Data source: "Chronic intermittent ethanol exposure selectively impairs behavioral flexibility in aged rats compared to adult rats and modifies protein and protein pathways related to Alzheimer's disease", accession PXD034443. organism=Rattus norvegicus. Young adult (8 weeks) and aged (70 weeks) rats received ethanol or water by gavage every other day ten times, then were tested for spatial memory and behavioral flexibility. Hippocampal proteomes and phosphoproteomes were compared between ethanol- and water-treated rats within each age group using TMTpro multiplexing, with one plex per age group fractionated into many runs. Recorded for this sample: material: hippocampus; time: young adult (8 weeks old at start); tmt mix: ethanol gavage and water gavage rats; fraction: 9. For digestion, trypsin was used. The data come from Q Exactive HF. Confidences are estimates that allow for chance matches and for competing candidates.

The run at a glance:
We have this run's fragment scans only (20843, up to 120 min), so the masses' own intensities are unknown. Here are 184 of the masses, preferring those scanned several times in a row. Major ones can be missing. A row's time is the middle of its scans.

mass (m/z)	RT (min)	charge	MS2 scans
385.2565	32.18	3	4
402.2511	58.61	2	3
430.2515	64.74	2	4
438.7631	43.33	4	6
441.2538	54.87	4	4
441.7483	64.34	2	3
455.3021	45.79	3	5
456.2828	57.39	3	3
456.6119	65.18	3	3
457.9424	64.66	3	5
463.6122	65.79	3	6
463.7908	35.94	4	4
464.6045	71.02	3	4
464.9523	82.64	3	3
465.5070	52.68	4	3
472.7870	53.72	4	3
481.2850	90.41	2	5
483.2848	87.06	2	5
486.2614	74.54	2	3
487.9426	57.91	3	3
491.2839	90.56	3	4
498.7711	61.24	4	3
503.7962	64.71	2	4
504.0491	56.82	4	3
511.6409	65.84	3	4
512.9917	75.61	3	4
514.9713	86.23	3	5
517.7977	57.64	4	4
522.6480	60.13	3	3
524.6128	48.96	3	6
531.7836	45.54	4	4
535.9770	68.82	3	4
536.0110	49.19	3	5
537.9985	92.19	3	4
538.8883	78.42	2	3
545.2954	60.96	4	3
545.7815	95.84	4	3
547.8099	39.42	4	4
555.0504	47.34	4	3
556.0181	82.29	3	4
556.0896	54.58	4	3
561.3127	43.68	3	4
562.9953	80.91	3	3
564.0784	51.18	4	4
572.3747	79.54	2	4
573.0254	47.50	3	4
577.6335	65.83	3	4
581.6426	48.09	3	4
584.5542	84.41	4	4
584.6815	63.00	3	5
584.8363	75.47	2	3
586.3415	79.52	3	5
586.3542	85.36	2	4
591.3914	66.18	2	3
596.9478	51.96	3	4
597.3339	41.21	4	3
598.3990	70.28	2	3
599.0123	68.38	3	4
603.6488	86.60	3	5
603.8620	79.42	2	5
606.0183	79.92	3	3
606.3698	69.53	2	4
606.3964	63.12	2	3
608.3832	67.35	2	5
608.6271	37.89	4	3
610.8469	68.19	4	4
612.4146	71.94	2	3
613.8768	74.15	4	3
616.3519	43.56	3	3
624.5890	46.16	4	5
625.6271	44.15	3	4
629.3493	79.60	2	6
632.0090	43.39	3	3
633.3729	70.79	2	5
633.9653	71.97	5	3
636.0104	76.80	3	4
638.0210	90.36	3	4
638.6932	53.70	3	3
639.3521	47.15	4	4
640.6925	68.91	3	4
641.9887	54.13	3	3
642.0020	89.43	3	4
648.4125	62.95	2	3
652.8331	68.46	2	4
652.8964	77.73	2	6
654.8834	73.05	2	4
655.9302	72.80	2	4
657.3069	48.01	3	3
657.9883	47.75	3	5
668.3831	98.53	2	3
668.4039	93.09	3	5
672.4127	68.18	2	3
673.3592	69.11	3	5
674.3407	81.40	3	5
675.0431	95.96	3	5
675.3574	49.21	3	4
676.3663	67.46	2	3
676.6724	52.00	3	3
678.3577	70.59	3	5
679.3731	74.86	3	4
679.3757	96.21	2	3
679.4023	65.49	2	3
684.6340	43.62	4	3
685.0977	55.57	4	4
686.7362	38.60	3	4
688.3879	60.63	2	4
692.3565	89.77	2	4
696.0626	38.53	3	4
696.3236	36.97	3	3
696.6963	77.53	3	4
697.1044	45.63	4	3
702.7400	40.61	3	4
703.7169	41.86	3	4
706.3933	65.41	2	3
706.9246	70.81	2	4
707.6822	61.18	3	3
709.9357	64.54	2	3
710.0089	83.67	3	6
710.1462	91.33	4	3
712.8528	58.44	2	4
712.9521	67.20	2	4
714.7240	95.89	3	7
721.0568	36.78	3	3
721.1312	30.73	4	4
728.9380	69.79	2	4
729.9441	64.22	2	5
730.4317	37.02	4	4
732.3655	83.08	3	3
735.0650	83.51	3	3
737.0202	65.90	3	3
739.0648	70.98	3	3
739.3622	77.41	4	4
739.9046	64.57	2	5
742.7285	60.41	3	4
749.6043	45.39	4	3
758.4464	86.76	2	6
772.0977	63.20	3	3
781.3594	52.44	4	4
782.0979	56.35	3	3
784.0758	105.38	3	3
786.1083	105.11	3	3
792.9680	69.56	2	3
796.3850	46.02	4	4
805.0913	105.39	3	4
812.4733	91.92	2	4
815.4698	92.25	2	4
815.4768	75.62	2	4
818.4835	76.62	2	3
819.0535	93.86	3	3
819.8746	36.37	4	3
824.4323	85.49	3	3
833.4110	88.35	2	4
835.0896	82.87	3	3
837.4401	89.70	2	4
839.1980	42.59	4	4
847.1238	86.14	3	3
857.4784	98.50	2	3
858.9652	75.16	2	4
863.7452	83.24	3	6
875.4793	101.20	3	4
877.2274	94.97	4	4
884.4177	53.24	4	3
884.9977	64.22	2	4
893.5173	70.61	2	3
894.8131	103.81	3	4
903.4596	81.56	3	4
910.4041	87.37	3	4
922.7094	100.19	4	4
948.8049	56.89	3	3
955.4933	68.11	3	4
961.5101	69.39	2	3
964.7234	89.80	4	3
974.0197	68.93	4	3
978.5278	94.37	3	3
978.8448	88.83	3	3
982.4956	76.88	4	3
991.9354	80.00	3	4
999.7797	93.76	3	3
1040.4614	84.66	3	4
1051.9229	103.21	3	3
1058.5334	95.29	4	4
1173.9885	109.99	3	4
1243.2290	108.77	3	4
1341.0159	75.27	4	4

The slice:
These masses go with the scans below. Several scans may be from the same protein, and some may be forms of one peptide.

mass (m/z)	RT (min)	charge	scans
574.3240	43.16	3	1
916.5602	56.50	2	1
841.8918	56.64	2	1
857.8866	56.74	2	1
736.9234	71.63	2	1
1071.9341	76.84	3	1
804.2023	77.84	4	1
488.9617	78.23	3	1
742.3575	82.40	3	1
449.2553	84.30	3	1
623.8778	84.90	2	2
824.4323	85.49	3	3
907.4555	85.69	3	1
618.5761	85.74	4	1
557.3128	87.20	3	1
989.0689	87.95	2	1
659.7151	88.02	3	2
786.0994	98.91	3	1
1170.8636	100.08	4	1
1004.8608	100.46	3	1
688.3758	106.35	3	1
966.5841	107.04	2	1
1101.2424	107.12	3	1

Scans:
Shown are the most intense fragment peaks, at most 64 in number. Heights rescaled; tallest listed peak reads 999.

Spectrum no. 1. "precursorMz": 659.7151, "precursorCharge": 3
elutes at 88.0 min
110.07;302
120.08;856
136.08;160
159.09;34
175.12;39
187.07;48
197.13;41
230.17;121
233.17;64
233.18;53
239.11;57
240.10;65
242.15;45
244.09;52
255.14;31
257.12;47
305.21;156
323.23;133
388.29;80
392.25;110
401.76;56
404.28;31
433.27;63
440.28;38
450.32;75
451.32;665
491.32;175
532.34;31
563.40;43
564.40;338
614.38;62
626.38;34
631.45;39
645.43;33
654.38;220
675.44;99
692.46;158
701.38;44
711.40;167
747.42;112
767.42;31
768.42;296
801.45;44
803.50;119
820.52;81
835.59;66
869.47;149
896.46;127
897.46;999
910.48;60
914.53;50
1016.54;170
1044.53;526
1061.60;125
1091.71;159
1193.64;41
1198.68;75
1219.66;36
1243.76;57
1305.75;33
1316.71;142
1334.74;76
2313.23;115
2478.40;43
Ion assignments: [(120.08, "imm(F)"), (136.08, "imm(Y)"), (187.07, "int. GE"), (242.15, "int. IQ"), (244.09, "int. GGE"), (257.12, "int. QQ"), (305.21, "cleaved tag"), (392.25, "b1"), (451.32, "y1"), (491.32, "b2"), (564.40, "y2"), (626.38, "a3"), (654.38, "b3"), (675.44, "y3-NH3"), (692.46, "y3"), (711.40, "b4"), (768.42, "b5"), (803.50, "y4-NH3"), (820.52, "y4"), (869.47, "a6"), (897.46, "b6"), (1016.54, "a7"), (1044.53, "b7"), (1305.75, "y9-H2O")]
Candidate: (+304.21)-SVYGGEFIQQLK(+304.21) - 99%
From: Regulation of nuclear pre-mRNA domain-containing protein (Rprd1b, B5DEK0)

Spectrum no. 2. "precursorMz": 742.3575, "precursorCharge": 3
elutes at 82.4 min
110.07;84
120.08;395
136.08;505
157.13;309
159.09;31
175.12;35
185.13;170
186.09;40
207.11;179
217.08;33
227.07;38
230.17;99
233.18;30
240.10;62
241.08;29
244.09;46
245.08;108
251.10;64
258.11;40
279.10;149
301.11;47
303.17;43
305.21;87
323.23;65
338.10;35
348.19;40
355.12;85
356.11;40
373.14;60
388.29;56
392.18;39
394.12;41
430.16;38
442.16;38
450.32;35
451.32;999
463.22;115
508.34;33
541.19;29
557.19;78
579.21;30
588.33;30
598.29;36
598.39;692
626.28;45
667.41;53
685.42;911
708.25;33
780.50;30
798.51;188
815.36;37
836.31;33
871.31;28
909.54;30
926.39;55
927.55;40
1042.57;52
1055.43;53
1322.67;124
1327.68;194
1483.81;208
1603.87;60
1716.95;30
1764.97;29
Ion assignments: [(120.08, "imm(F)"), (136.08, "imm(Y)"), (157.13, "a2"), (185.13, "b2"), (186.09, "int. GQ"), (217.08, "int. DE-CO"), (227.07, "int. DE-H2O"), (240.10, "int. QE-H2O"), (244.09, "int. QD"), (245.08, "int. DE"), (251.10, "int. YD-CO"), (258.11, "int. QE"), (279.10, "int. YD"), (301.11, "int. DGQ"), (305.21, "cleaved tag"), (348.19, "b3"), (355.12, "int. EQD-H2O"), (373.14, "int. EQD"), (392.18, "int. LYD"), (394.12, "int. DYD"), (430.16, "int. DGQE"), (442.16, "int. YDY"), (451.32, "y1"), (463.22, "b4"), (557.19, "int. YDYD"), (598.29, "a5"), (598.39, "y2"), (626.28, "b5"), (667.41, "y3-H2O"), (685.42, "y3"), (780.50, "y4-H2O"), (798.51, "y4"), (909.54, "y5-H2O"), (926.39, "b8"), (927.55, "y5"), (1042.57, "y6"), (1055.43, "b9")]
Candidate: ALYDYDGQEQDELSFK(+304.21) - 99%
From: Protein kinase C and casein kinase substrate in neurons protein 1 (Pacsin1, Q9Z0W5)

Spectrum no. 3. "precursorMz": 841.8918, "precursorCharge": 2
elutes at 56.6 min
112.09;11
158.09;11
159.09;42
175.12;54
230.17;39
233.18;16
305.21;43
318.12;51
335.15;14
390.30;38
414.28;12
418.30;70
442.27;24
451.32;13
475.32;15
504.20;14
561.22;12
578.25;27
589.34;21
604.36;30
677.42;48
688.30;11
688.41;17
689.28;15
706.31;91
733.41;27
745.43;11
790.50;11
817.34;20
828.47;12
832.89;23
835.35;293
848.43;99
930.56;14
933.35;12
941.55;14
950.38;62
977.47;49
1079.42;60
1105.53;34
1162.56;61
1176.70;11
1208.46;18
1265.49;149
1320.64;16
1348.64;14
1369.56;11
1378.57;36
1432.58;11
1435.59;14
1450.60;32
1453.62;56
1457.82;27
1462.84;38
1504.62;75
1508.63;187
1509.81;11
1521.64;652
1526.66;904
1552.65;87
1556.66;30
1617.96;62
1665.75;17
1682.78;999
Ion assignments: [(112.09, "imm(R-NH3)"), (158.09, "y1-NH3"), (159.09, "imm(W)"), (175.12, "y1"), (305.21, "cleaved tag"), (318.12, "y2-NH3"), (335.15, "y2"), (390.30, "a1"), (418.30, "b1"), (475.32, "b2"), (504.20, "y3-NH3"), (561.22, "y4-NH3"), (578.25, "y4"), (604.36, "b3"), (689.28, "y5-NH3"), (706.31, "y5"), (733.41, "b4"), (817.34, "y6-H2O"), (832.89, "precursor-H2O^2"), (835.35, "y6"), (848.43, "b5"), (933.35, "y7-NH3"), (950.38, "y7"), (977.47, "b6"), (1079.42, "y8"), (1105.53, "b7"), (1162.56, "b8"), (1208.46, "y9"), (1265.49, "y10"), (1320.64, "a9"), (1348.64, "b9"), (1682.78, "precursor")]
Candidate: (+304.21)-LGEEDEQGWC(+57.02)R - 99%
From: Protein kinase C and casein kinase substrate in neurons protein 1 (Pacsin1, Q9Z0W5)

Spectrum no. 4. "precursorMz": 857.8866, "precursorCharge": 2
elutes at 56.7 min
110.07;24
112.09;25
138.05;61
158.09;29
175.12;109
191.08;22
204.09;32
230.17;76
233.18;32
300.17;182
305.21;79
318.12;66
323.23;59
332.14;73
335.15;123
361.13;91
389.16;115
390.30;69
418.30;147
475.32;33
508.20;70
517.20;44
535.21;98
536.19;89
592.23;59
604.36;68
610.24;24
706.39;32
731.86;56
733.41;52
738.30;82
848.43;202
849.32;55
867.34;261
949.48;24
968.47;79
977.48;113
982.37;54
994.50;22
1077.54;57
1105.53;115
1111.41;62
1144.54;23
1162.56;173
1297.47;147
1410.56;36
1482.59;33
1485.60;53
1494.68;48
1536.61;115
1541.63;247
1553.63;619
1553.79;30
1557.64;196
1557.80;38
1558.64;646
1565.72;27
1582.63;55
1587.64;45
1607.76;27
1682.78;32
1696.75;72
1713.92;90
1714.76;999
Against scan 3, this peptide measures about 31.99 Da heavier. Shared peaks include scan 3's b3, b4, b5, b6, b7, b8, y1 and y2. Moved by the same mass: scan 3's y4 to 610.24, y5 to 738.30, y6 to 867.34, y7 to 982.37, y8 to 1111.41.
Ion assignments: [(112.09, "imm(R-NH3)"), (158.09, "y1-NH3"), (175.12, "y1"), (305.21, "cleaved tag"), (318.12, "y2-NH3"), (335.15, "y2"), (390.30, "a1"), (418.30, "b1"), (475.32, "b2"), (535.21, "y3-H2O"), (536.19, "y3-NH3"), (592.23, "y4-H2O"), (604.36, "b3"), (610.24, "y4"), (733.41, "b4"), (738.30, "y5"), (848.43, "b5"), (867.34, "y6"), (949.48, "a6"), (977.48, "b6"), (982.37, "y7"), (1077.54, "a7"), (1105.53, "b7"), (1111.41, "y8"), (1144.54, "b8-H2O"), (1162.56, "b8"), (1297.47, "y10"), (1714.76, "precursor")]
Candidate: (+304.21)-LGEEDEQGW(+31.99)C(+57.02)R - 90%
From: Protein kinase C and casein kinase substrate in neurons protein 1 (Pacsin1, Q9Z0W5)

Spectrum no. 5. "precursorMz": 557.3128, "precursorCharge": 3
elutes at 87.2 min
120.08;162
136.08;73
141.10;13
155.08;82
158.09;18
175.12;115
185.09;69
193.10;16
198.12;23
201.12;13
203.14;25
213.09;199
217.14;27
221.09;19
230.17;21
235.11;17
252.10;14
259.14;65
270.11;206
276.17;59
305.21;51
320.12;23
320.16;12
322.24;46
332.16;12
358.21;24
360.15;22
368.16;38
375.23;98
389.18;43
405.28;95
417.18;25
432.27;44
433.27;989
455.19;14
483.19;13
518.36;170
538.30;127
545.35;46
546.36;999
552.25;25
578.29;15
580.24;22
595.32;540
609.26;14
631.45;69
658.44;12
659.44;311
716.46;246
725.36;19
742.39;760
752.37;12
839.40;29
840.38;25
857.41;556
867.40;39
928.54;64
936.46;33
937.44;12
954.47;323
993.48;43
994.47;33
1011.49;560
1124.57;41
Ion assignments: [(120.08, "imm(F)"), (136.08, "imm(Y)"), (155.08, "int. GP"), (158.09, "y1-NH3"), (175.12, "y1"), (185.09, "int. PD-CO"), (193.10, "int. GY-CO"), (201.12, "int. VT"), (213.09, "int. PD"), (221.09, "int. GY"), (259.14, "y2-NH3"), (270.11, "int. GPD"), (276.17, "y2"), (305.21, "cleaved tag"), (320.12, "int. DFG"), (320.16, "int. GYV"), (358.21, "y3-NH3"), (360.15, "int. PDF"), (368.16, "int. FGY"), (375.23, "y3"), (405.28, "a1"), (417.18, "int. GPDF"), (433.27, "b1"), (483.19, "int. DFGY"), (518.36, "a2"), (538.30, "y4"), (546.36, "b2"), (578.29, "y5-NH3"), (580.24, "int. PDFGY"), (595.32, "y5"), (631.45, "a3"), (659.44, "b3"), (716.46, "b4"), (725.36, "y6-NH3"), (742.39, "y6"), (839.40, "y7-H2O"), (840.38, "y7-NH3"), (857.41, "y7"), (928.54, "b6"), (936.46, "y8-H2O"), (937.44, "y8-NH3"), (954.47, "y8"), (993.48, "y9-H2O"), (994.47, "y9-NH3"), (1011.49, "y9"), (1124.57, "y10")]
Candidate: (+304.21)-QLLGPDFGYVTR - 99%
From: Protein-arginine deiminase type-2 (Padi2, P20717)

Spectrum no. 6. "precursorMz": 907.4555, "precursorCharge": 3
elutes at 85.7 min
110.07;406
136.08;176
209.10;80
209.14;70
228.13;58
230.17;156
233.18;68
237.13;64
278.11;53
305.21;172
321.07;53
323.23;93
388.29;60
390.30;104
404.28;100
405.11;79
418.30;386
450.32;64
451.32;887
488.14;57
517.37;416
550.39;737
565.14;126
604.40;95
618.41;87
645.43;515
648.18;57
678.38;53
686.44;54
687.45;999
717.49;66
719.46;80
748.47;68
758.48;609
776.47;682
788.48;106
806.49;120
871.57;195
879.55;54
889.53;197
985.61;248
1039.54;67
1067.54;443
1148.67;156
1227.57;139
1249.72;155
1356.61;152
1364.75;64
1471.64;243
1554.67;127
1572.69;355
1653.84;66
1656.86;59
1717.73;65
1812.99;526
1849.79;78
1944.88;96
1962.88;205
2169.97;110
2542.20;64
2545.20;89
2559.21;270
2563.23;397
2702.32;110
Ion assignments: [(110.07, "imm(H)"), (136.08, "imm(Y)"), (209.10, "int. AH"), (209.14, "int. HV-CO"), (228.13, "int. VQ"), (237.13, "int. HV"), (278.11, "int. YN"), (305.21, "cleaved tag"), (321.07, "int. C(+57.02)C(+57.02)"), (390.30, "a1"), (405.11, "int. C(+57.02)ED"), (418.30, "b1"), (451.32, "y1"), (517.37, "b2"), (550.39, "y2"), (565.14, "int. C(+57.02)C(+57.02)ED"), (645.43, "b3"), (687.45, "y3"), (748.47, "a4"), (758.48, "y4"), (776.47, "b4"), (871.57, "y5"), (985.61, "y6"), (1039.54, "a6"), (1067.54, "b6"), (1148.67, "y7"), (1227.57, "b7"), (1249.72, "y8"), (1356.61, "b8"), (1364.75, "y9"), (1471.64, "b9"), (1554.67, "b10-H2O"), (1572.69, "b10"), (1717.73, "b11-H2O"), (1849.79, "b12"), (1944.88, "y13"), (1962.88, "b13")]
Candidate: (+304.21)-LVQMMC(+57.02)C(+57.02)EDTYNLAHVK(+304.21) - 99%
From: Serpin family B member 9 (Serpinb9, A0A8I6A0T8)

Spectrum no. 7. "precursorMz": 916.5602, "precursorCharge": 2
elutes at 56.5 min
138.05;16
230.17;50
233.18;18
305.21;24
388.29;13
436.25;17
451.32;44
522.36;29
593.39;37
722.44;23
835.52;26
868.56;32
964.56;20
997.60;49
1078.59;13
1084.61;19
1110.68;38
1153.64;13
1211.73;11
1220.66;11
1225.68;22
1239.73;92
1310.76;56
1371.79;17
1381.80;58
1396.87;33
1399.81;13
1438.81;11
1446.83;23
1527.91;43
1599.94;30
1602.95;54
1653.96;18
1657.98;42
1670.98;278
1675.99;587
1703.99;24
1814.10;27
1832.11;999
Ion assignments: [(305.21, "cleaved tag"), (436.25, "b1"), (451.32, "y1"), (522.36, "y2"), (593.39, "y3"), (722.44, "y4"), (835.52, "y5"), (868.56, "b2"), (964.56, "y6"), (997.60, "b3"), (1110.68, "b4"), (1211.73, "a5"), (1239.73, "b5"), (1310.76, "b6"), (1381.80, "b7"), (1396.87, "y7"), (1832.11, "precursor")]
Candidate: (+304.21)-MK(+304.21)ELEAAK(+304.21) - 99%
From: Protein kinase C and casein kinase substrate in neurons protein 1 (Pacsin1, Q9Z0W5)

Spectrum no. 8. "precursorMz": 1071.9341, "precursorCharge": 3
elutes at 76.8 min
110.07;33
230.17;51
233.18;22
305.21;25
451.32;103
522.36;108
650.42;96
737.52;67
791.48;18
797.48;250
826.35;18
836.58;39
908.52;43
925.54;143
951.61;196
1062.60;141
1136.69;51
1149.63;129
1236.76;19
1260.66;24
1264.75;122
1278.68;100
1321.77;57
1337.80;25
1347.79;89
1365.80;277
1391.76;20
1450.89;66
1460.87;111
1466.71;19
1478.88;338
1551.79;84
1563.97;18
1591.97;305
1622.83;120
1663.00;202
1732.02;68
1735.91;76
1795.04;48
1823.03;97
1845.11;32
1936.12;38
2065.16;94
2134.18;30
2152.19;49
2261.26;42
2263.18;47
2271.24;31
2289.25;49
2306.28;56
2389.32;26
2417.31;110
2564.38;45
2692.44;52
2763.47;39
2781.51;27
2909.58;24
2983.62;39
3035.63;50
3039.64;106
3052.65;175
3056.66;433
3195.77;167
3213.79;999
Ion assignments: [(110.07, "imm(H)"), (305.21, "cleaved tag"), (451.32, "y1"), (522.36, "y2"), (650.42, "y3"), (737.52, "b1"), (797.48, "y4"), (836.58, "b2"), (908.52, "y5-NH3"), (925.54, "y5"), (951.61, "b3"), (1062.60, "y6"), (1136.69, "b5"), (1149.63, "y7"), (1236.76, "a6"), (1260.66, "y8-H2O"), (1264.75, "b6"), (1278.68, "y8"), (1337.80, "a7"), (1347.79, "b7-H2O"), (1365.80, "b7"), (1391.76, "y9"), (1450.89, "a8"), (1460.87, "b8-H2O"), (1478.88, "b8"), (1551.79, "y10"), (1563.97, "a9"), (1591.97, "b9"), (1622.83, "y11"), (1663.00, "b10"), (1735.91, "y12"), (1795.04, "a11"), (1823.03, "b11"), (1936.12, "b12"), (2065.16, "b13"), (2134.18, "b14-H2O"), (2152.19, "b14"), (2261.26, "a15"), (2263.18, "y17"), (2271.24, "b15-H2O"), (2289.25, "b15"), (2389.32, "a16"), (2417.31, "b16"), (2564.38, "b17"), (2692.44, "b18"), (2763.47, "b19"), (3213.79, "precursor")]
Candidate: (+304.21)-K(+304.21)VDGQQTIIAC(+57.02)IESHQFQAK(+304.21) - 99%
From: F-actin-capping protein subunit alpha-2 (Capza2, Q3T1K5)

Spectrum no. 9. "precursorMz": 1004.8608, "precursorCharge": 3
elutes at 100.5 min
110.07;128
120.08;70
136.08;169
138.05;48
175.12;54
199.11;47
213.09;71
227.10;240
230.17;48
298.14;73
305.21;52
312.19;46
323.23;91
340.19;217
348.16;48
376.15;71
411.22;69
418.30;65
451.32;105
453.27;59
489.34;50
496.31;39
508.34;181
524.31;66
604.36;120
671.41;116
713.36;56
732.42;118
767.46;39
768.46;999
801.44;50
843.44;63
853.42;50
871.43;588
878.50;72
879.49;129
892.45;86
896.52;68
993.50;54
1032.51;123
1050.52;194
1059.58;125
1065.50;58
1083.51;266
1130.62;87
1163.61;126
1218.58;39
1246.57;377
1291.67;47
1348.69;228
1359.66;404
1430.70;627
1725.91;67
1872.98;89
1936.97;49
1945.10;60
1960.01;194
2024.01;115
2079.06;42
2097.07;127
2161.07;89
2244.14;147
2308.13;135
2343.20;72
Ion assignments: [(120.08, "imm(F)"), (136.08, "imm(Y)"), (199.11, "int. TP"), (213.09, "int. PD"), (227.10, "int. PE"), (298.14, "int. APE"), (305.21, "cleaved tag"), (340.19, "int. PEI"), (376.15, "int. PDY"), (411.22, "int. IAPE"), (451.32, "y1"), (453.27, "int. PEII"), (508.34, "y2"), (524.31, "int. PEIIA"), (671.41, "y3"), (713.36, "b3"), (768.46, "y4"), (843.44, "a5"), (853.42, "b5-H2O"), (871.43, "b5"), (879.49, "y5-NH3"), (896.52, "y5"), (1059.58, "y6"), (1065.50, "b7-H2O"), (1083.51, "b7"), (1130.62, "y7"), (1218.58, "a8"), (1246.57, "b8"), (1359.66, "b9"), (1430.70, "b10")]
Candidate: (+304.21)-TFC(+57.02)GTPDYIAPEIIAYQPYGK(+304.21) - 99%
From: Protein kinase C gamma type (Prkcg, P63319) (or a close relative)

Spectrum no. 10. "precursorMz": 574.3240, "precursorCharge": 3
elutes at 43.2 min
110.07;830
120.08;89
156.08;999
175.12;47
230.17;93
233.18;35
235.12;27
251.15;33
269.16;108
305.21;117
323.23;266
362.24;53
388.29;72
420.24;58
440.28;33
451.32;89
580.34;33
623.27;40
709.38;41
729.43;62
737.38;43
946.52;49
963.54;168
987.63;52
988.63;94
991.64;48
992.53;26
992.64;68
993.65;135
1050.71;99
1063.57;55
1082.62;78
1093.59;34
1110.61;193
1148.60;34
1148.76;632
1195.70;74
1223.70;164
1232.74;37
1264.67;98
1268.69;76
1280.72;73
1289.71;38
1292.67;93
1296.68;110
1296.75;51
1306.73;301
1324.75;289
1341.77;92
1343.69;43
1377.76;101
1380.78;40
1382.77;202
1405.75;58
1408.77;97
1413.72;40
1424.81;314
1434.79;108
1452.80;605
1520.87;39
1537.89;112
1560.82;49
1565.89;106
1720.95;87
Ion assignments: [(110.07, "imm(H)"), (120.08, "imm(F)"), (156.08, "y1"), (235.12, "int. PH"), (251.15, "y2-H2O"), (269.16, "y2"), (305.21, "cleaved tag"), (362.24, "b1"), (729.43, "b5"), (946.52, "b7-NH3"), (963.54, "b7"), (992.53, "y8"), (1082.62, "a8"), (1093.59, "b8-NH3"), (1110.61, "b8"), (1195.70, "a9"), (1223.70, "b9"), (1296.75, "a10"), (1306.73, "b10-H2O"), (1324.75, "b10"), (1424.81, "a11"), (1434.79, "b11-H2O"), (1452.80, "b11"), (1537.89, "a12"), (1565.89, "b12"), (1720.95, "precursor")]
Candidate: (+304.21)-GPGGRPHFLTQLH - 99%
From: Protein kinase C gamma type (Prkcg, P63319)

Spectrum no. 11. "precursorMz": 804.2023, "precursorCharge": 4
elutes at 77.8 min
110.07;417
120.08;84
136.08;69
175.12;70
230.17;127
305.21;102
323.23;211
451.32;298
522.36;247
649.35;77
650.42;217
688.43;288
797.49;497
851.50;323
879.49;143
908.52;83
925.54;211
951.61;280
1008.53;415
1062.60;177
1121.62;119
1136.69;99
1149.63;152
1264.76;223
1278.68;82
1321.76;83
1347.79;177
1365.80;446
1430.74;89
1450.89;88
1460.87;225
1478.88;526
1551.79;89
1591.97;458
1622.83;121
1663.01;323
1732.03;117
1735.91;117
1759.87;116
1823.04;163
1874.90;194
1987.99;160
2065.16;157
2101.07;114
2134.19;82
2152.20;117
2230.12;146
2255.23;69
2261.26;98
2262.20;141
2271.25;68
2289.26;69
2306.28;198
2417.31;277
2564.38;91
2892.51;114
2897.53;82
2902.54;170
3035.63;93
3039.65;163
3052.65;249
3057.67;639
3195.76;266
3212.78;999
Same neutral mass as scan 8, in a different charge state. Recurring here: that scan's y4, y5, y6, y7, y8, y10, y11 and y12.
Ion assignments: [(110.07, "imm(H)"), (120.08, "imm(F)"), (305.21, "cleaved tag"), (451.32, "y1"), (522.36, "y2"), (650.42, "y3"), (797.49, "y4"), (908.52, "y5-NH3"), (925.54, "y5"), (951.61, "b3"), (1062.60, "y6"), (1136.69, "b5"), (1149.63, "y7"), (1264.76, "b6"), (1278.68, "y8"), (1347.79, "b7-H2O"), (1365.80, "b7"), (1450.89, "a8"), (1460.87, "b8-H2O"), (1478.88, "b8"), (1551.79, "y10"), (1591.97, "b9"), (1622.83, "y11"), (1663.01, "b10"), (1735.91, "y12"), (1823.04, "b11"), (2065.16, "b13"), (2134.19, "b14-H2O"), (2152.20, "b14"), (2261.26, "a15"), (2271.25, "b15-H2O"), (2289.26, "b15"), (2417.31, "b16"), (2564.38, "b17")]
Candidate: (+304.21)-K(+304.21)VDGQQTIIAC(+57.02)IESHQFQAK(+304.21) - 99%
From: F-actin-capping protein subunit alpha-2 (Capza2, Q3T1K5)

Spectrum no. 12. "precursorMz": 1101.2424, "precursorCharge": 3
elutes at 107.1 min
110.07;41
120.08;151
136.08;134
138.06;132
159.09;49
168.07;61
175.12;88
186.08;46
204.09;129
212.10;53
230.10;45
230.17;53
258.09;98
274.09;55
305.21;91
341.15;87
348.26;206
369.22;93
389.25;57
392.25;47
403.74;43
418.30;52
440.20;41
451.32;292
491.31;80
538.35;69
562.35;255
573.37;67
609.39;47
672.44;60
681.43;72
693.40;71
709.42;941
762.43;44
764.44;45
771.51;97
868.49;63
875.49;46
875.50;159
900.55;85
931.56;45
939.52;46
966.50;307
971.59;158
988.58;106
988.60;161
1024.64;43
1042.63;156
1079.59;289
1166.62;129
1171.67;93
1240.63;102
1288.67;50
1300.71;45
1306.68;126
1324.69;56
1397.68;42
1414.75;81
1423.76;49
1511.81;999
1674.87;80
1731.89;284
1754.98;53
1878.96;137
Ion assignments: [(120.08, "imm(F)"), (136.08, "imm(Y)"), (175.12, "y1"), (212.10, "int. PN"), (230.10, "int. PC(+57.02)-CO"), (258.09, "int. PC(+57.02)"), (305.21, "cleaved tag"), (341.15, "int. PNE"), (389.25, "y3"), (392.25, "b1"), (491.31, "b2"), (562.35, "b3"), (573.37, "y5"), (672.44, "y6"), (681.43, "a4"), (709.42, "b4"), (771.51, "y7"), (900.55, "y8"), (966.50, "b6"), (971.59, "y9"), (1042.63, "y10"), (1079.59, "b7"), (1166.62, "b8"), (1171.67, "y11"), (1300.71, "y12"), (1306.68, "b10-H2O"), (1324.69, "b10"), (1414.75, "y13"), (1423.76, "b11"), (1511.81, "y14"), (1674.87, "y15"), (1731.89, "y16"), (1878.96, "y17")]
Candidate: (+304.21)-SVAFPC(+57.02)ISTGVFGYPNEEAAEVVLATLR - 99%
From: Mono-ADP ribosylhydrolase 1 (Macrod1, A0A8I6AN55)

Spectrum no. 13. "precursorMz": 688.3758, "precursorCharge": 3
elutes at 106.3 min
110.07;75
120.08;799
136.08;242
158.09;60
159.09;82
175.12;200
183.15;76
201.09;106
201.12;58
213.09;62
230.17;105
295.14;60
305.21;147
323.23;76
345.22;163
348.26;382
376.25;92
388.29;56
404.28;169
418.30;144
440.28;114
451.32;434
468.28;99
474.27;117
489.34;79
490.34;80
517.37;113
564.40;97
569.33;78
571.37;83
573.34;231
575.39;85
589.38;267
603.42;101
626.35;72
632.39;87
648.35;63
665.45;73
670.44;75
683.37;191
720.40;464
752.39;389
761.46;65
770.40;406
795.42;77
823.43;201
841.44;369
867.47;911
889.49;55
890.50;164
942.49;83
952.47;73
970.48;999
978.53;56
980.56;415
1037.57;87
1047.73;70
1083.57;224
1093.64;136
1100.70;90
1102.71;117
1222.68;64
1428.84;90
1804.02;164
Ion assignments: [(120.08, "imm(F)"), (136.08, "imm(Y)"), (158.09, "y1-NH3"), (175.12, "y1"), (201.09, "int. AE"), (295.14, "int. FF"), (305.21, "cleaved tag"), (345.22, "y3"), (440.28, "a1"), (468.28, "b1"), (474.27, "y4"), (569.33, "b2"), (573.34, "y5"), (626.35, "b3"), (683.37, "b4"), (720.40, "y6"), (752.39, "b5-H2O"), (770.40, "b5"), (823.43, "b6-H2O"), (841.44, "b6"), (867.47, "y7"), (942.49, "a7"), (952.47, "b7-H2O"), (970.48, "b7"), (980.56, "y8"), (1083.57, "b8"), (1093.64, "y9"), (1222.68, "y10")]
Candidate: (+304.21)-YTGGSAELLFFVEGLR - 99%
From: Protein-arginine deiminase type-2 (Padi2, P20717)

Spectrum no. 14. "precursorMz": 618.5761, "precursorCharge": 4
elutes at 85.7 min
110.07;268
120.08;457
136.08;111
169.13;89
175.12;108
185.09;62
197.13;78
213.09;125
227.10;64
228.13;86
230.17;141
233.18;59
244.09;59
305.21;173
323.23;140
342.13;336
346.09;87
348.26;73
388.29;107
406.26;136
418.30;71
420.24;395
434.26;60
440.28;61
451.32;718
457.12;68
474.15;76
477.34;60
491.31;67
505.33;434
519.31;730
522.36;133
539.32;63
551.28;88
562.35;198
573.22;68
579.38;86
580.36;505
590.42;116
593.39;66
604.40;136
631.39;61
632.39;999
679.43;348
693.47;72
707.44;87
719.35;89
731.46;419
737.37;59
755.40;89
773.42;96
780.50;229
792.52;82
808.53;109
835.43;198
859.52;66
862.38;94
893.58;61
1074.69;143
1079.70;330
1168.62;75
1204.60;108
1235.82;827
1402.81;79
Ion assignments: [(228.13, "int. VQ"), (244.09, "int. QD"), (305.21, "cleaved tag"), (346.09, "int. DDD"), (420.24, "b1"), (451.32, "y1"), (474.15, "int. QDDD"), (491.31, "a2"), (519.31, "b2"), (562.35, "y2-H2O"), (580.36, "y2"), (604.40, "a3"), (632.39, "b3"), (679.43, "y3"), (731.46, "b4"), (792.52, "y4"), (859.52, "b5"), (1168.62, "y7"), (1204.60, "b8")]
Candidate: (+304.21)-DVIVQDDDVDC(+57.02)TLVEK(+304.21) - 99%
From: Protein kinase C gamma type (Prkcg, P63319)

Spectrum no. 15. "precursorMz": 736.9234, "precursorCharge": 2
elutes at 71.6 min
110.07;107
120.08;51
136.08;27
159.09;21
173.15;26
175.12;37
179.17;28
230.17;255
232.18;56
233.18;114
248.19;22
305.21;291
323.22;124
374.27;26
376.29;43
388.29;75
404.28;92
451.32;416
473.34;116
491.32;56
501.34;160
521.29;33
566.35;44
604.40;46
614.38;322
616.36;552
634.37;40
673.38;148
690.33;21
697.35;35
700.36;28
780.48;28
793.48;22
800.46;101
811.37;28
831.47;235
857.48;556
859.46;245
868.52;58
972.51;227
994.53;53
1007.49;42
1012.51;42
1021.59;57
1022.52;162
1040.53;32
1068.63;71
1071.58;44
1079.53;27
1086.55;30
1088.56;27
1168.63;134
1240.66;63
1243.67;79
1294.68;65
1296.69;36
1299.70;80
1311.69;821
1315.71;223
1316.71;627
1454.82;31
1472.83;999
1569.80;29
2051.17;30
Ion assignments: [(136.08, "imm(Y)"), (159.09, "imm(W)"), (305.21, "cleaved tag"), (374.27, "a1"), (451.32, "y1"), (473.34, "a2"), (501.34, "b2"), (614.38, "y2"), (616.36, "b3"), (673.38, "b4"), (800.46, "y3"), (831.47, "a5"), (857.48, "y4"), (859.46, "b5"), (972.51, "y5"), (994.53, "a6"), (1022.52, "b6"), (1071.58, "y6")]
Candidate: (+304.21)-PVDGWYK(+304.21) - 99%
From: Protein kinase C gamma type (Prkcg, P63319)

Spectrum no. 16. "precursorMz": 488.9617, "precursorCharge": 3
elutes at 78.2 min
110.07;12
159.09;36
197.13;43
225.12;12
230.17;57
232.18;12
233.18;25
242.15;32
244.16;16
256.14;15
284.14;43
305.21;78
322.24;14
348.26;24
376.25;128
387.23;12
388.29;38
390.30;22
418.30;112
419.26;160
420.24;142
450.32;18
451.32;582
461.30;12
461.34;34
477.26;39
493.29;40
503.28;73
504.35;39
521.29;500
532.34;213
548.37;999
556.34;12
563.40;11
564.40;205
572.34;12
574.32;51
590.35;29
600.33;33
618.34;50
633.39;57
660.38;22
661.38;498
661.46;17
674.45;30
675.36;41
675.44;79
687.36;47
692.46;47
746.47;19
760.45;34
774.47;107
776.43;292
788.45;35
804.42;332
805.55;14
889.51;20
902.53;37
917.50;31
Ion assignments: [(159.09, "imm(W)"), (256.14, "int. PW-CO"), (284.14, "int. PW"), (305.21, "cleaved tag"), (420.24, "b1"), (451.32, "y1"), (493.29, "a2"), (503.28, "b2-H2O"), (521.29, "b2"), (548.37, "y2"), (590.35, "a3"), (600.33, "b3-H2O"), (618.34, "b3"), (661.46, "y3"), (776.43, "a4"), (804.42, "b4"), (889.51, "a5"), (917.50, "b5")]
Candidate: (+304.21)-DTPWLPK(+304.21) - 99%
From: Protein-arginine deiminase type-2 (Padi2, P20717)

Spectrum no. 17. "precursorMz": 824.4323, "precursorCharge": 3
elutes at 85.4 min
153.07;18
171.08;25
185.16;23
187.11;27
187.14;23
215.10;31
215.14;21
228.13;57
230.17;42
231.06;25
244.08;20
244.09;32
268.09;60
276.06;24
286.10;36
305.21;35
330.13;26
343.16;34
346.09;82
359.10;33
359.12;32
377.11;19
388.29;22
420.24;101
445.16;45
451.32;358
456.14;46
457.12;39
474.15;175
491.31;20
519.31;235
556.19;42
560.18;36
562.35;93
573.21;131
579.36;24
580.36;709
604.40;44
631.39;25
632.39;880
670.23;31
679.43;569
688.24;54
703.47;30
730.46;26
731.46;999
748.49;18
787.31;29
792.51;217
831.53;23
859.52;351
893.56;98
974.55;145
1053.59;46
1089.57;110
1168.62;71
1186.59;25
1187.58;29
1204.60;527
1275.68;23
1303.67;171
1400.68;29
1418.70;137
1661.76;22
Same neutral mass as scan 14, at another charge and at about the same time. The peaks in common include that scan's b4, b5, b8, y1, y2, y3, y4 and y7.
Ion assignments: [(187.11, "int. DV-CO"), (187.14, "int. TL-CO"), (215.10, "int. DV"), (215.14, "int. TL"), (228.13, "int. VQ"), (231.06, "int. DD"), (244.09, "int. QD"), (276.06, "int. DC(+57.02)"), (305.21, "cleaved tag"), (330.13, "int. DDV"), (343.16, "int. VQD"), (346.09, "int. DDD"), (359.10, "int. DC(+57.02)T-H2O"), (359.12, "int. QDD"), (377.11, "int. DC(+57.02)T"), (420.24, "b1"), (445.16, "int. DDDV"), (451.32, "y1"), (474.15, "int. QDDD"), (491.31, "a2"), (519.31, "b2"), (562.35, "y2-H2O"), (580.36, "y2"), (604.40, "a3"), (632.39, "b3"), (679.43, "y3"), (703.47, "a4"), (731.46, "b4"), (792.51, "y4"), (831.53, "a5"), (859.52, "b5"), (893.56, "y5"), (974.55, "b6"), (1053.59, "y6"), (1089.57, "b7"), (1168.62, "y7"), (1186.59, "b8-H2O"), (1187.58, "b8-NH3"), (1204.60, "b8"), (1275.68, "a9"), (1303.67, "b9"), (1400.68, "b10-H2O"), (1418.70, "b10"), (1661.76, "b12-H2O")]
Candidate: (+304.21)-DVIVQDDDVDC(+57.02)TLVEK(+304.21) - 99%
From: Protein kinase C gamma type (Prkcg, P63319)

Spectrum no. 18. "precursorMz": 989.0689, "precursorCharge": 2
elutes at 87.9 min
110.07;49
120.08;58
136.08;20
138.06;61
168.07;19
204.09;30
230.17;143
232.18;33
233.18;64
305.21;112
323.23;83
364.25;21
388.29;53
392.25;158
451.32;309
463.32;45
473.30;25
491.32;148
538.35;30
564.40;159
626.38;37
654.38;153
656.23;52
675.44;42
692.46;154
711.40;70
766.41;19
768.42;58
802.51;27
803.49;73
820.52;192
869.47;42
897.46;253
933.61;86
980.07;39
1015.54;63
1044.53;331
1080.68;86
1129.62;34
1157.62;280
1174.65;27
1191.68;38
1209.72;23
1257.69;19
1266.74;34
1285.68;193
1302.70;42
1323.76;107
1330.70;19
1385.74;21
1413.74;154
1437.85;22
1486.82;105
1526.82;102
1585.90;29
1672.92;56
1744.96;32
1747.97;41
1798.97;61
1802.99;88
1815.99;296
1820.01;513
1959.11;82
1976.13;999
Same neutral mass as scan 1, at another charge and at about the same time. Shared peaks include that scan's b4, b5, b6, b7, y1, y2, y3 and y4.
Ion assignments: [(120.08, "imm(F)"), (136.08, "imm(Y)"), (305.21, "cleaved tag"), (364.25, "a1"), (392.25, "b1"), (451.32, "y1"), (463.32, "a2"), (473.30, "b2-H2O"), (491.32, "b2"), (564.40, "y2"), (626.38, "a3"), (654.38, "b3"), (675.44, "y3-NH3"), (692.46, "y3"), (711.40, "b4"), (768.42, "b5"), (802.51, "y4-H2O"), (803.49, "y4-NH3"), (820.52, "y4"), (869.47, "a6"), (897.46, "b6"), (933.61, "y5"), (980.07, "precursor-H2O^2"), (1044.53, "b7"), (1080.68, "y6"), (1129.62, "a8"), (1157.62, "b8"), (1209.72, "y7"), (1257.69, "a9"), (1266.74, "y8"), (1285.68, "b9"), (1323.76, "y9"), (1385.74, "a10"), (1413.74, "b10"), (1486.82, "y10"), (1526.82, "b11"), (1585.90, "y11")]
Candidate: (+304.21)-SVYGGEFIQQLK(+304.21) - 99%
From: Regulation of nuclear pre-mRNA domain-containing protein (Rprd1b, B5DEK0)

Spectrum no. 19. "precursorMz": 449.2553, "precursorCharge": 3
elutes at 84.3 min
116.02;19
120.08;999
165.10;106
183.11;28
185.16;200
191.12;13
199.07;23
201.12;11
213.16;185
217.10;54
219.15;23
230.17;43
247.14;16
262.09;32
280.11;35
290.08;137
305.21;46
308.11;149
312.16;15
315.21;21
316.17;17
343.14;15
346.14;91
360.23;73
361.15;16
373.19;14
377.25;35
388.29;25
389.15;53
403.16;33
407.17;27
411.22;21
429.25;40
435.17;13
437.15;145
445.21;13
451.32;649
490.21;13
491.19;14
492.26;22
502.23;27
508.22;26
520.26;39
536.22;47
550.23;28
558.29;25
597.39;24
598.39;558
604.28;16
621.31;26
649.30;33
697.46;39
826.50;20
Ion assignments: [(120.08, "imm(F)"), (185.16, "a2"), (213.16, "b2"), (219.15, "int. VF-CO"), (247.14, "int. VF"), (262.09, "int. C(+57.02)E-CO"), (280.11, "int. FC(+57.02)-CO"), (290.08, "int. C(+57.02)E"), (305.21, "cleaved tag"), (308.11, "int. FC(+57.02)"), (360.23, "b3"), (389.15, "int. C(+57.02)EV"), (407.17, "int. VFC(+57.02)"), (437.15, "int. FC(+57.02)E"), (451.32, "y1"), (492.26, "a4"), (520.26, "b4"), (536.22, "int. VFC(+57.02)E"), (558.29, "y6-H2O^2"), (598.39, "y2"), (621.31, "a5"), (649.30, "b5"), (697.46, "y3"), (826.50, "y4")]
Candidate: LVFC(+57.02)EVFK(+304.21) - 99%
From: Glutamine synthetase (Glul, P09606)

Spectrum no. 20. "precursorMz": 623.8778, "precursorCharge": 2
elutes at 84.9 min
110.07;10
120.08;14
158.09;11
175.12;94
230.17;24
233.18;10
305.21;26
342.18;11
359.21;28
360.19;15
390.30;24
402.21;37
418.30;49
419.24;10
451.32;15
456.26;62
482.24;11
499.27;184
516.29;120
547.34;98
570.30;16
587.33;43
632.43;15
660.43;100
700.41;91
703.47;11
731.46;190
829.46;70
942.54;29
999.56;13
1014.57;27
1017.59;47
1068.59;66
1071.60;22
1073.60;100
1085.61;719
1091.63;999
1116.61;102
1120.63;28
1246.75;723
Ion assignments: [(120.08, "imm(F)"), (158.09, "y1-NH3"), (175.12, "y1"), (305.21, "cleaved tag"), (342.18, "int. PPF"), (390.30, "a1"), (402.21, "y3-NH3"), (418.30, "b1"), (419.24, "y3"), (499.27, "y4-NH3"), (516.29, "y4"), (547.34, "b2"), (570.30, "y5-NH3"), (587.33, "y5"), (632.43, "a3"), (660.43, "b3"), (700.41, "y6"), (703.47, "a4"), (731.46, "b4"), (829.46, "y7"), (1246.75, "precursor")]
Candidate: (+304.21)-LEIAPPFR - 99%
From: Protein kinase C gamma type (Prkcg, P63319)

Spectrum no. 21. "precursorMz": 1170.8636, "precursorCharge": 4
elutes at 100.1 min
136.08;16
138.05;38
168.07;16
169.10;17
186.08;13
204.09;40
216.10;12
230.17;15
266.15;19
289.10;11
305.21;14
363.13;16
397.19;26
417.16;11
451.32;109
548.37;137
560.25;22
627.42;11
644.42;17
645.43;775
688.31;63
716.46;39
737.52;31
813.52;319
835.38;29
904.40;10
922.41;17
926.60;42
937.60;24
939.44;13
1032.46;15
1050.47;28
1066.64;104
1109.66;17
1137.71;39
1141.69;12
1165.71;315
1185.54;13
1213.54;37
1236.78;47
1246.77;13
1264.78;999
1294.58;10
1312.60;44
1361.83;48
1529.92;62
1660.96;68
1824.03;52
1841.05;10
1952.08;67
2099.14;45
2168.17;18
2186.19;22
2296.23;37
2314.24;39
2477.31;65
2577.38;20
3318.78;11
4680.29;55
Ion assignments: [(136.08, "imm(Y)"), (169.10, "int. PA"), (216.10, "int. SQ"), (266.15, "int. PPA"), (289.10, "int. C(+57.02)Q"), (305.21, "cleaved tag"), (363.13, "int. M(+15.99)SQ"), (397.19, "int. PPAM"), (417.16, "int. C(+57.02)QQ"), (451.32, "y1"), (548.37, "y2"), (560.25, "int. PPAMY"), (627.42, "y3-H2O"), (645.43, "y3"), (688.31, "int. PPAMYQ"), (716.46, "y4"), (737.52, "b1"), (813.52, "y5"), (926.60, "y6"), (937.60, "b3"), (1066.64, "b4"), (1137.71, "a5"), (1141.69, "y8"), (1165.71, "b5"), (1236.78, "a6"), (1246.77, "b6-H2O"), (1264.78, "b6"), (1361.83, "b7"), (1529.92, "b9"), (1660.96, "b10"), (1824.03, "b11"), (1952.08, "b12"), (2099.14, "b13"), (2168.17, "b14-H2O"), (2186.19, "b14"), (2296.23, "b15-H2O"), (2314.24, "b15"), (2477.31, "b16")]
Candidate: (+304.21)-K(+304.21)AEEVVPPAMYQFSQYVC(+57.02)QQTGLEM(+15.99)SQLPAPPK(+304.21) - 99%
From: MICOS complex subunit MIC13 (Micos13, M0R719)

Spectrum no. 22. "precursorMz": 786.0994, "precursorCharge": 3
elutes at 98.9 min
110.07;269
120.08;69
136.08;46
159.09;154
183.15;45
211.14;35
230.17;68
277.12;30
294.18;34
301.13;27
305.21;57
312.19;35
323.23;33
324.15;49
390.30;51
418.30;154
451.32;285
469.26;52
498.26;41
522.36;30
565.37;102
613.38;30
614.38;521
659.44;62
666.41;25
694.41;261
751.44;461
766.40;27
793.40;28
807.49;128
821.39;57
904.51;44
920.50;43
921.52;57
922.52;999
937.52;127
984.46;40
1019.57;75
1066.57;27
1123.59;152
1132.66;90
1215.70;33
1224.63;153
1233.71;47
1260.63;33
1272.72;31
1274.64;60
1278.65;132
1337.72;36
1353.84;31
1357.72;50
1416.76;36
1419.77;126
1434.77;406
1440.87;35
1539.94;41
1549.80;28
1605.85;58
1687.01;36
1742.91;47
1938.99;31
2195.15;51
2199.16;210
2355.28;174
Ion assignments: [(110.07, "imm(H)"), (120.08, "imm(F)"), (136.08, "imm(Y)"), (159.09, "imm(W)"), (183.15, "int. PL-CO"), (211.14, "int. PL"), (277.12, "int. FE"), (294.18, "int. PLT-H2O"), (301.13, "int. HY"), (305.21, "cleaved tag"), (312.19, "int. PLT"), (324.15, "int. WH"), (390.30, "a1"), (418.30, "b1"), (451.32, "y1"), (469.26, "y4^2"), (498.26, "int. PLTGE"), (565.37, "b2"), (614.38, "y2"), (666.41, "a3"), (694.41, "b3"), (751.44, "y3"), (766.40, "y10-H2O^2"), (807.49, "b4"), (904.51, "b5-H2O"), (920.50, "y4-NH3"), (922.52, "b5"), (937.52, "y4"), (1019.57, "b6"), (1066.57, "y5"), (1123.59, "y6"), (1132.66, "b7"), (1215.70, "b8-H2O"), (1224.63, "y7"), (1233.71, "b8"), (1272.72, "b9-H2O"), (1337.72, "y8"), (1416.76, "y9-H2O"), (1419.77, "b10"), (1434.77, "y9"), (1549.80, "y10"), (1605.85, "b11"), (1742.91, "b12"), (1938.99, "y13")]
Candidate: (+304.21)-LFELDPLTGEWHYK(+304.21) - 99%
From: Oxysterol-binding protein (Osbpl8, A0A0G2JXN8)

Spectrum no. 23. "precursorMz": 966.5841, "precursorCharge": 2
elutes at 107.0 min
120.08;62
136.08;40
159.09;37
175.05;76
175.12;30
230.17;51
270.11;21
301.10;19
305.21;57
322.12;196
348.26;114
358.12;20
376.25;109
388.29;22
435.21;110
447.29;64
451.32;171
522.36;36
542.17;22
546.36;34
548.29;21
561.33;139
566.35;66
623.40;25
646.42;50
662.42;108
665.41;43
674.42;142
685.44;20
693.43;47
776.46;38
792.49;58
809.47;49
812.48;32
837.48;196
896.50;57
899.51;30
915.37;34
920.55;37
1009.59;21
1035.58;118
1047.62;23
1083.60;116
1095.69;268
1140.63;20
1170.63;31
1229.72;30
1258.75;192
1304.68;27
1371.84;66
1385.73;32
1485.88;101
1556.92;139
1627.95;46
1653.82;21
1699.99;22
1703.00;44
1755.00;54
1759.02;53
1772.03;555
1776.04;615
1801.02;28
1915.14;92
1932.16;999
Ion assignments: [(136.08, "imm(Y)"), (175.12, "y1"), (305.21, "cleaved tag"), (348.26, "a1"), (376.25, "b1"), (447.29, "b2"), (561.33, "b3"), (646.42, "a4"), (674.42, "b4"), (685.44, "y6"), (837.48, "b5"), (1047.62, "b7"), (1095.69, "y10"), (1229.72, "b9-H2O"), (1258.75, "y11"), (1371.84, "y12"), (1485.88, "y13"), (1556.92, "y14"), (1932.16, "precursor")]
Candidate: (+304.21)-AANIYPLSLLLNLGR - 99%
From: Sodium/hydrogen exchanger 6 (Slc9a6, D3ZJ86)

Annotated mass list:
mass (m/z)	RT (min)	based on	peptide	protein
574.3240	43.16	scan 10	(+304.21)-GPGGRPHFLTQLH	Prkcg
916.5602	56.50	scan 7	(+304.21)-MK(+304.21)ELEAAK(+304.21)	Pacsin1
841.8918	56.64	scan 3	(+304.21)-LGEEDEQGWC(+57.02)R	Pacsin1
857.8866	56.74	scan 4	(+304.21)-LGEEDEQGW(+31.99)C(+57.02)R	Pacsin1
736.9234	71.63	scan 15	(+304.21)-PVDGWYK(+304.21)	Prkcg
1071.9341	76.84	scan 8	(+304.21)-K(+304.21)VDGQQTIIAC(+57.02)IESHQFQAK(+304.21)	Capza2
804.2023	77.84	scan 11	(+304.21)-K(+304.21)VDGQQTIIAC(+57.02)IESHQFQAK(+304.21)	Capza2
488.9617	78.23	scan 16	(+304.21)-DTPWLPK(+304.21)	Padi2
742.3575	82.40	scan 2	ALYDYDGQEQDELSFK(+304.21)	Pacsin1
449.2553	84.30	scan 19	LVFC(+57.02)EVFK(+304.21)	Glul
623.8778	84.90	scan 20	(+304.21)-LEIAPPFR	Prkcg
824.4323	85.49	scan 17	(+304.21)-DVIVQDDDVDC(+57.02)TLVEK(+304.21)	Prkcg
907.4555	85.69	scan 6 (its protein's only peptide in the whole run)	(+304.21)-LVQMMC(+57.02)C(+57.02)EDTYNLAHVK(+304.21)	Serpinb9 (rests on one peptide)
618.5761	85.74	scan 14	(+304.21)-DVIVQDDDVDC(+57.02)TLVEK(+304.21)	Prkcg
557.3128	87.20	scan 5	(+304.21)-QLLGPDFGYVTR	Padi2
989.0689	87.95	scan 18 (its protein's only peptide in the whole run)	(+304.21)-SVYGGEFIQQLK(+304.21)	Rprd1b (rests on one peptide)
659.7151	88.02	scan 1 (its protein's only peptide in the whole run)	(+304.21)-SVYGGEFIQQLK(+304.21)	Rprd1b (rests on one peptide)
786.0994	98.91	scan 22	(+304.21)-LFELDPLTGEWHYK(+304.21)	Osbpl8
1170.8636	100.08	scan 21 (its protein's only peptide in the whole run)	(+304.21)-K(+304.21)AEEVVPPAMYQFSQYVC(+57.02)QQTGLEM(+15.99)SQLPAPPK(+304.21)	Micos13 (rests on one peptide)
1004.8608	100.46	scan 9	(+304.21)-TFC(+57.02)GTPDYIAPEIIAYQPYGK(+304.21)	Prkcg (or a close relative)
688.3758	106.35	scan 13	(+304.21)-YTGGSAELLFFVEGLR	Padi2
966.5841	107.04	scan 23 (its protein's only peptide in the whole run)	(+304.21)-AANIYPLSLLLNLGR	Slc9a6 (rests on one peptide)
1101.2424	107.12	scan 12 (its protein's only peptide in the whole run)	(+304.21)-SVAFPC(+57.02)ISTGVFGYPNEEAAEVVLATLR	Macrod1 (rests on one peptide)

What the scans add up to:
- Scans 2, 3, 4 and 7: 3 peptides of Protein kinase C and casein kinase substrate in neurons protein 1 (Pacsin1, Q9Z0W5). These scans cover residues 147-154, 389-404 and 412-422 of its 441 residues.
- Scans 5, 13 and 16: 3 peptides of Protein-arginine deiminase type-2 (Padi2, P20717). These scans cover residues 158-164, 241-256 and 384-395 of its 665 residues.
- Scans 9, 10, 14, 15, 17 and 20: 5 peptides of Protein kinase C gamma type (Prkcg, P63319). These scans cover residues 270-276, 385-400, 409-421, 514-534 and 625-632 of its 697 residues. 1 of the peptides could also come from a close relative.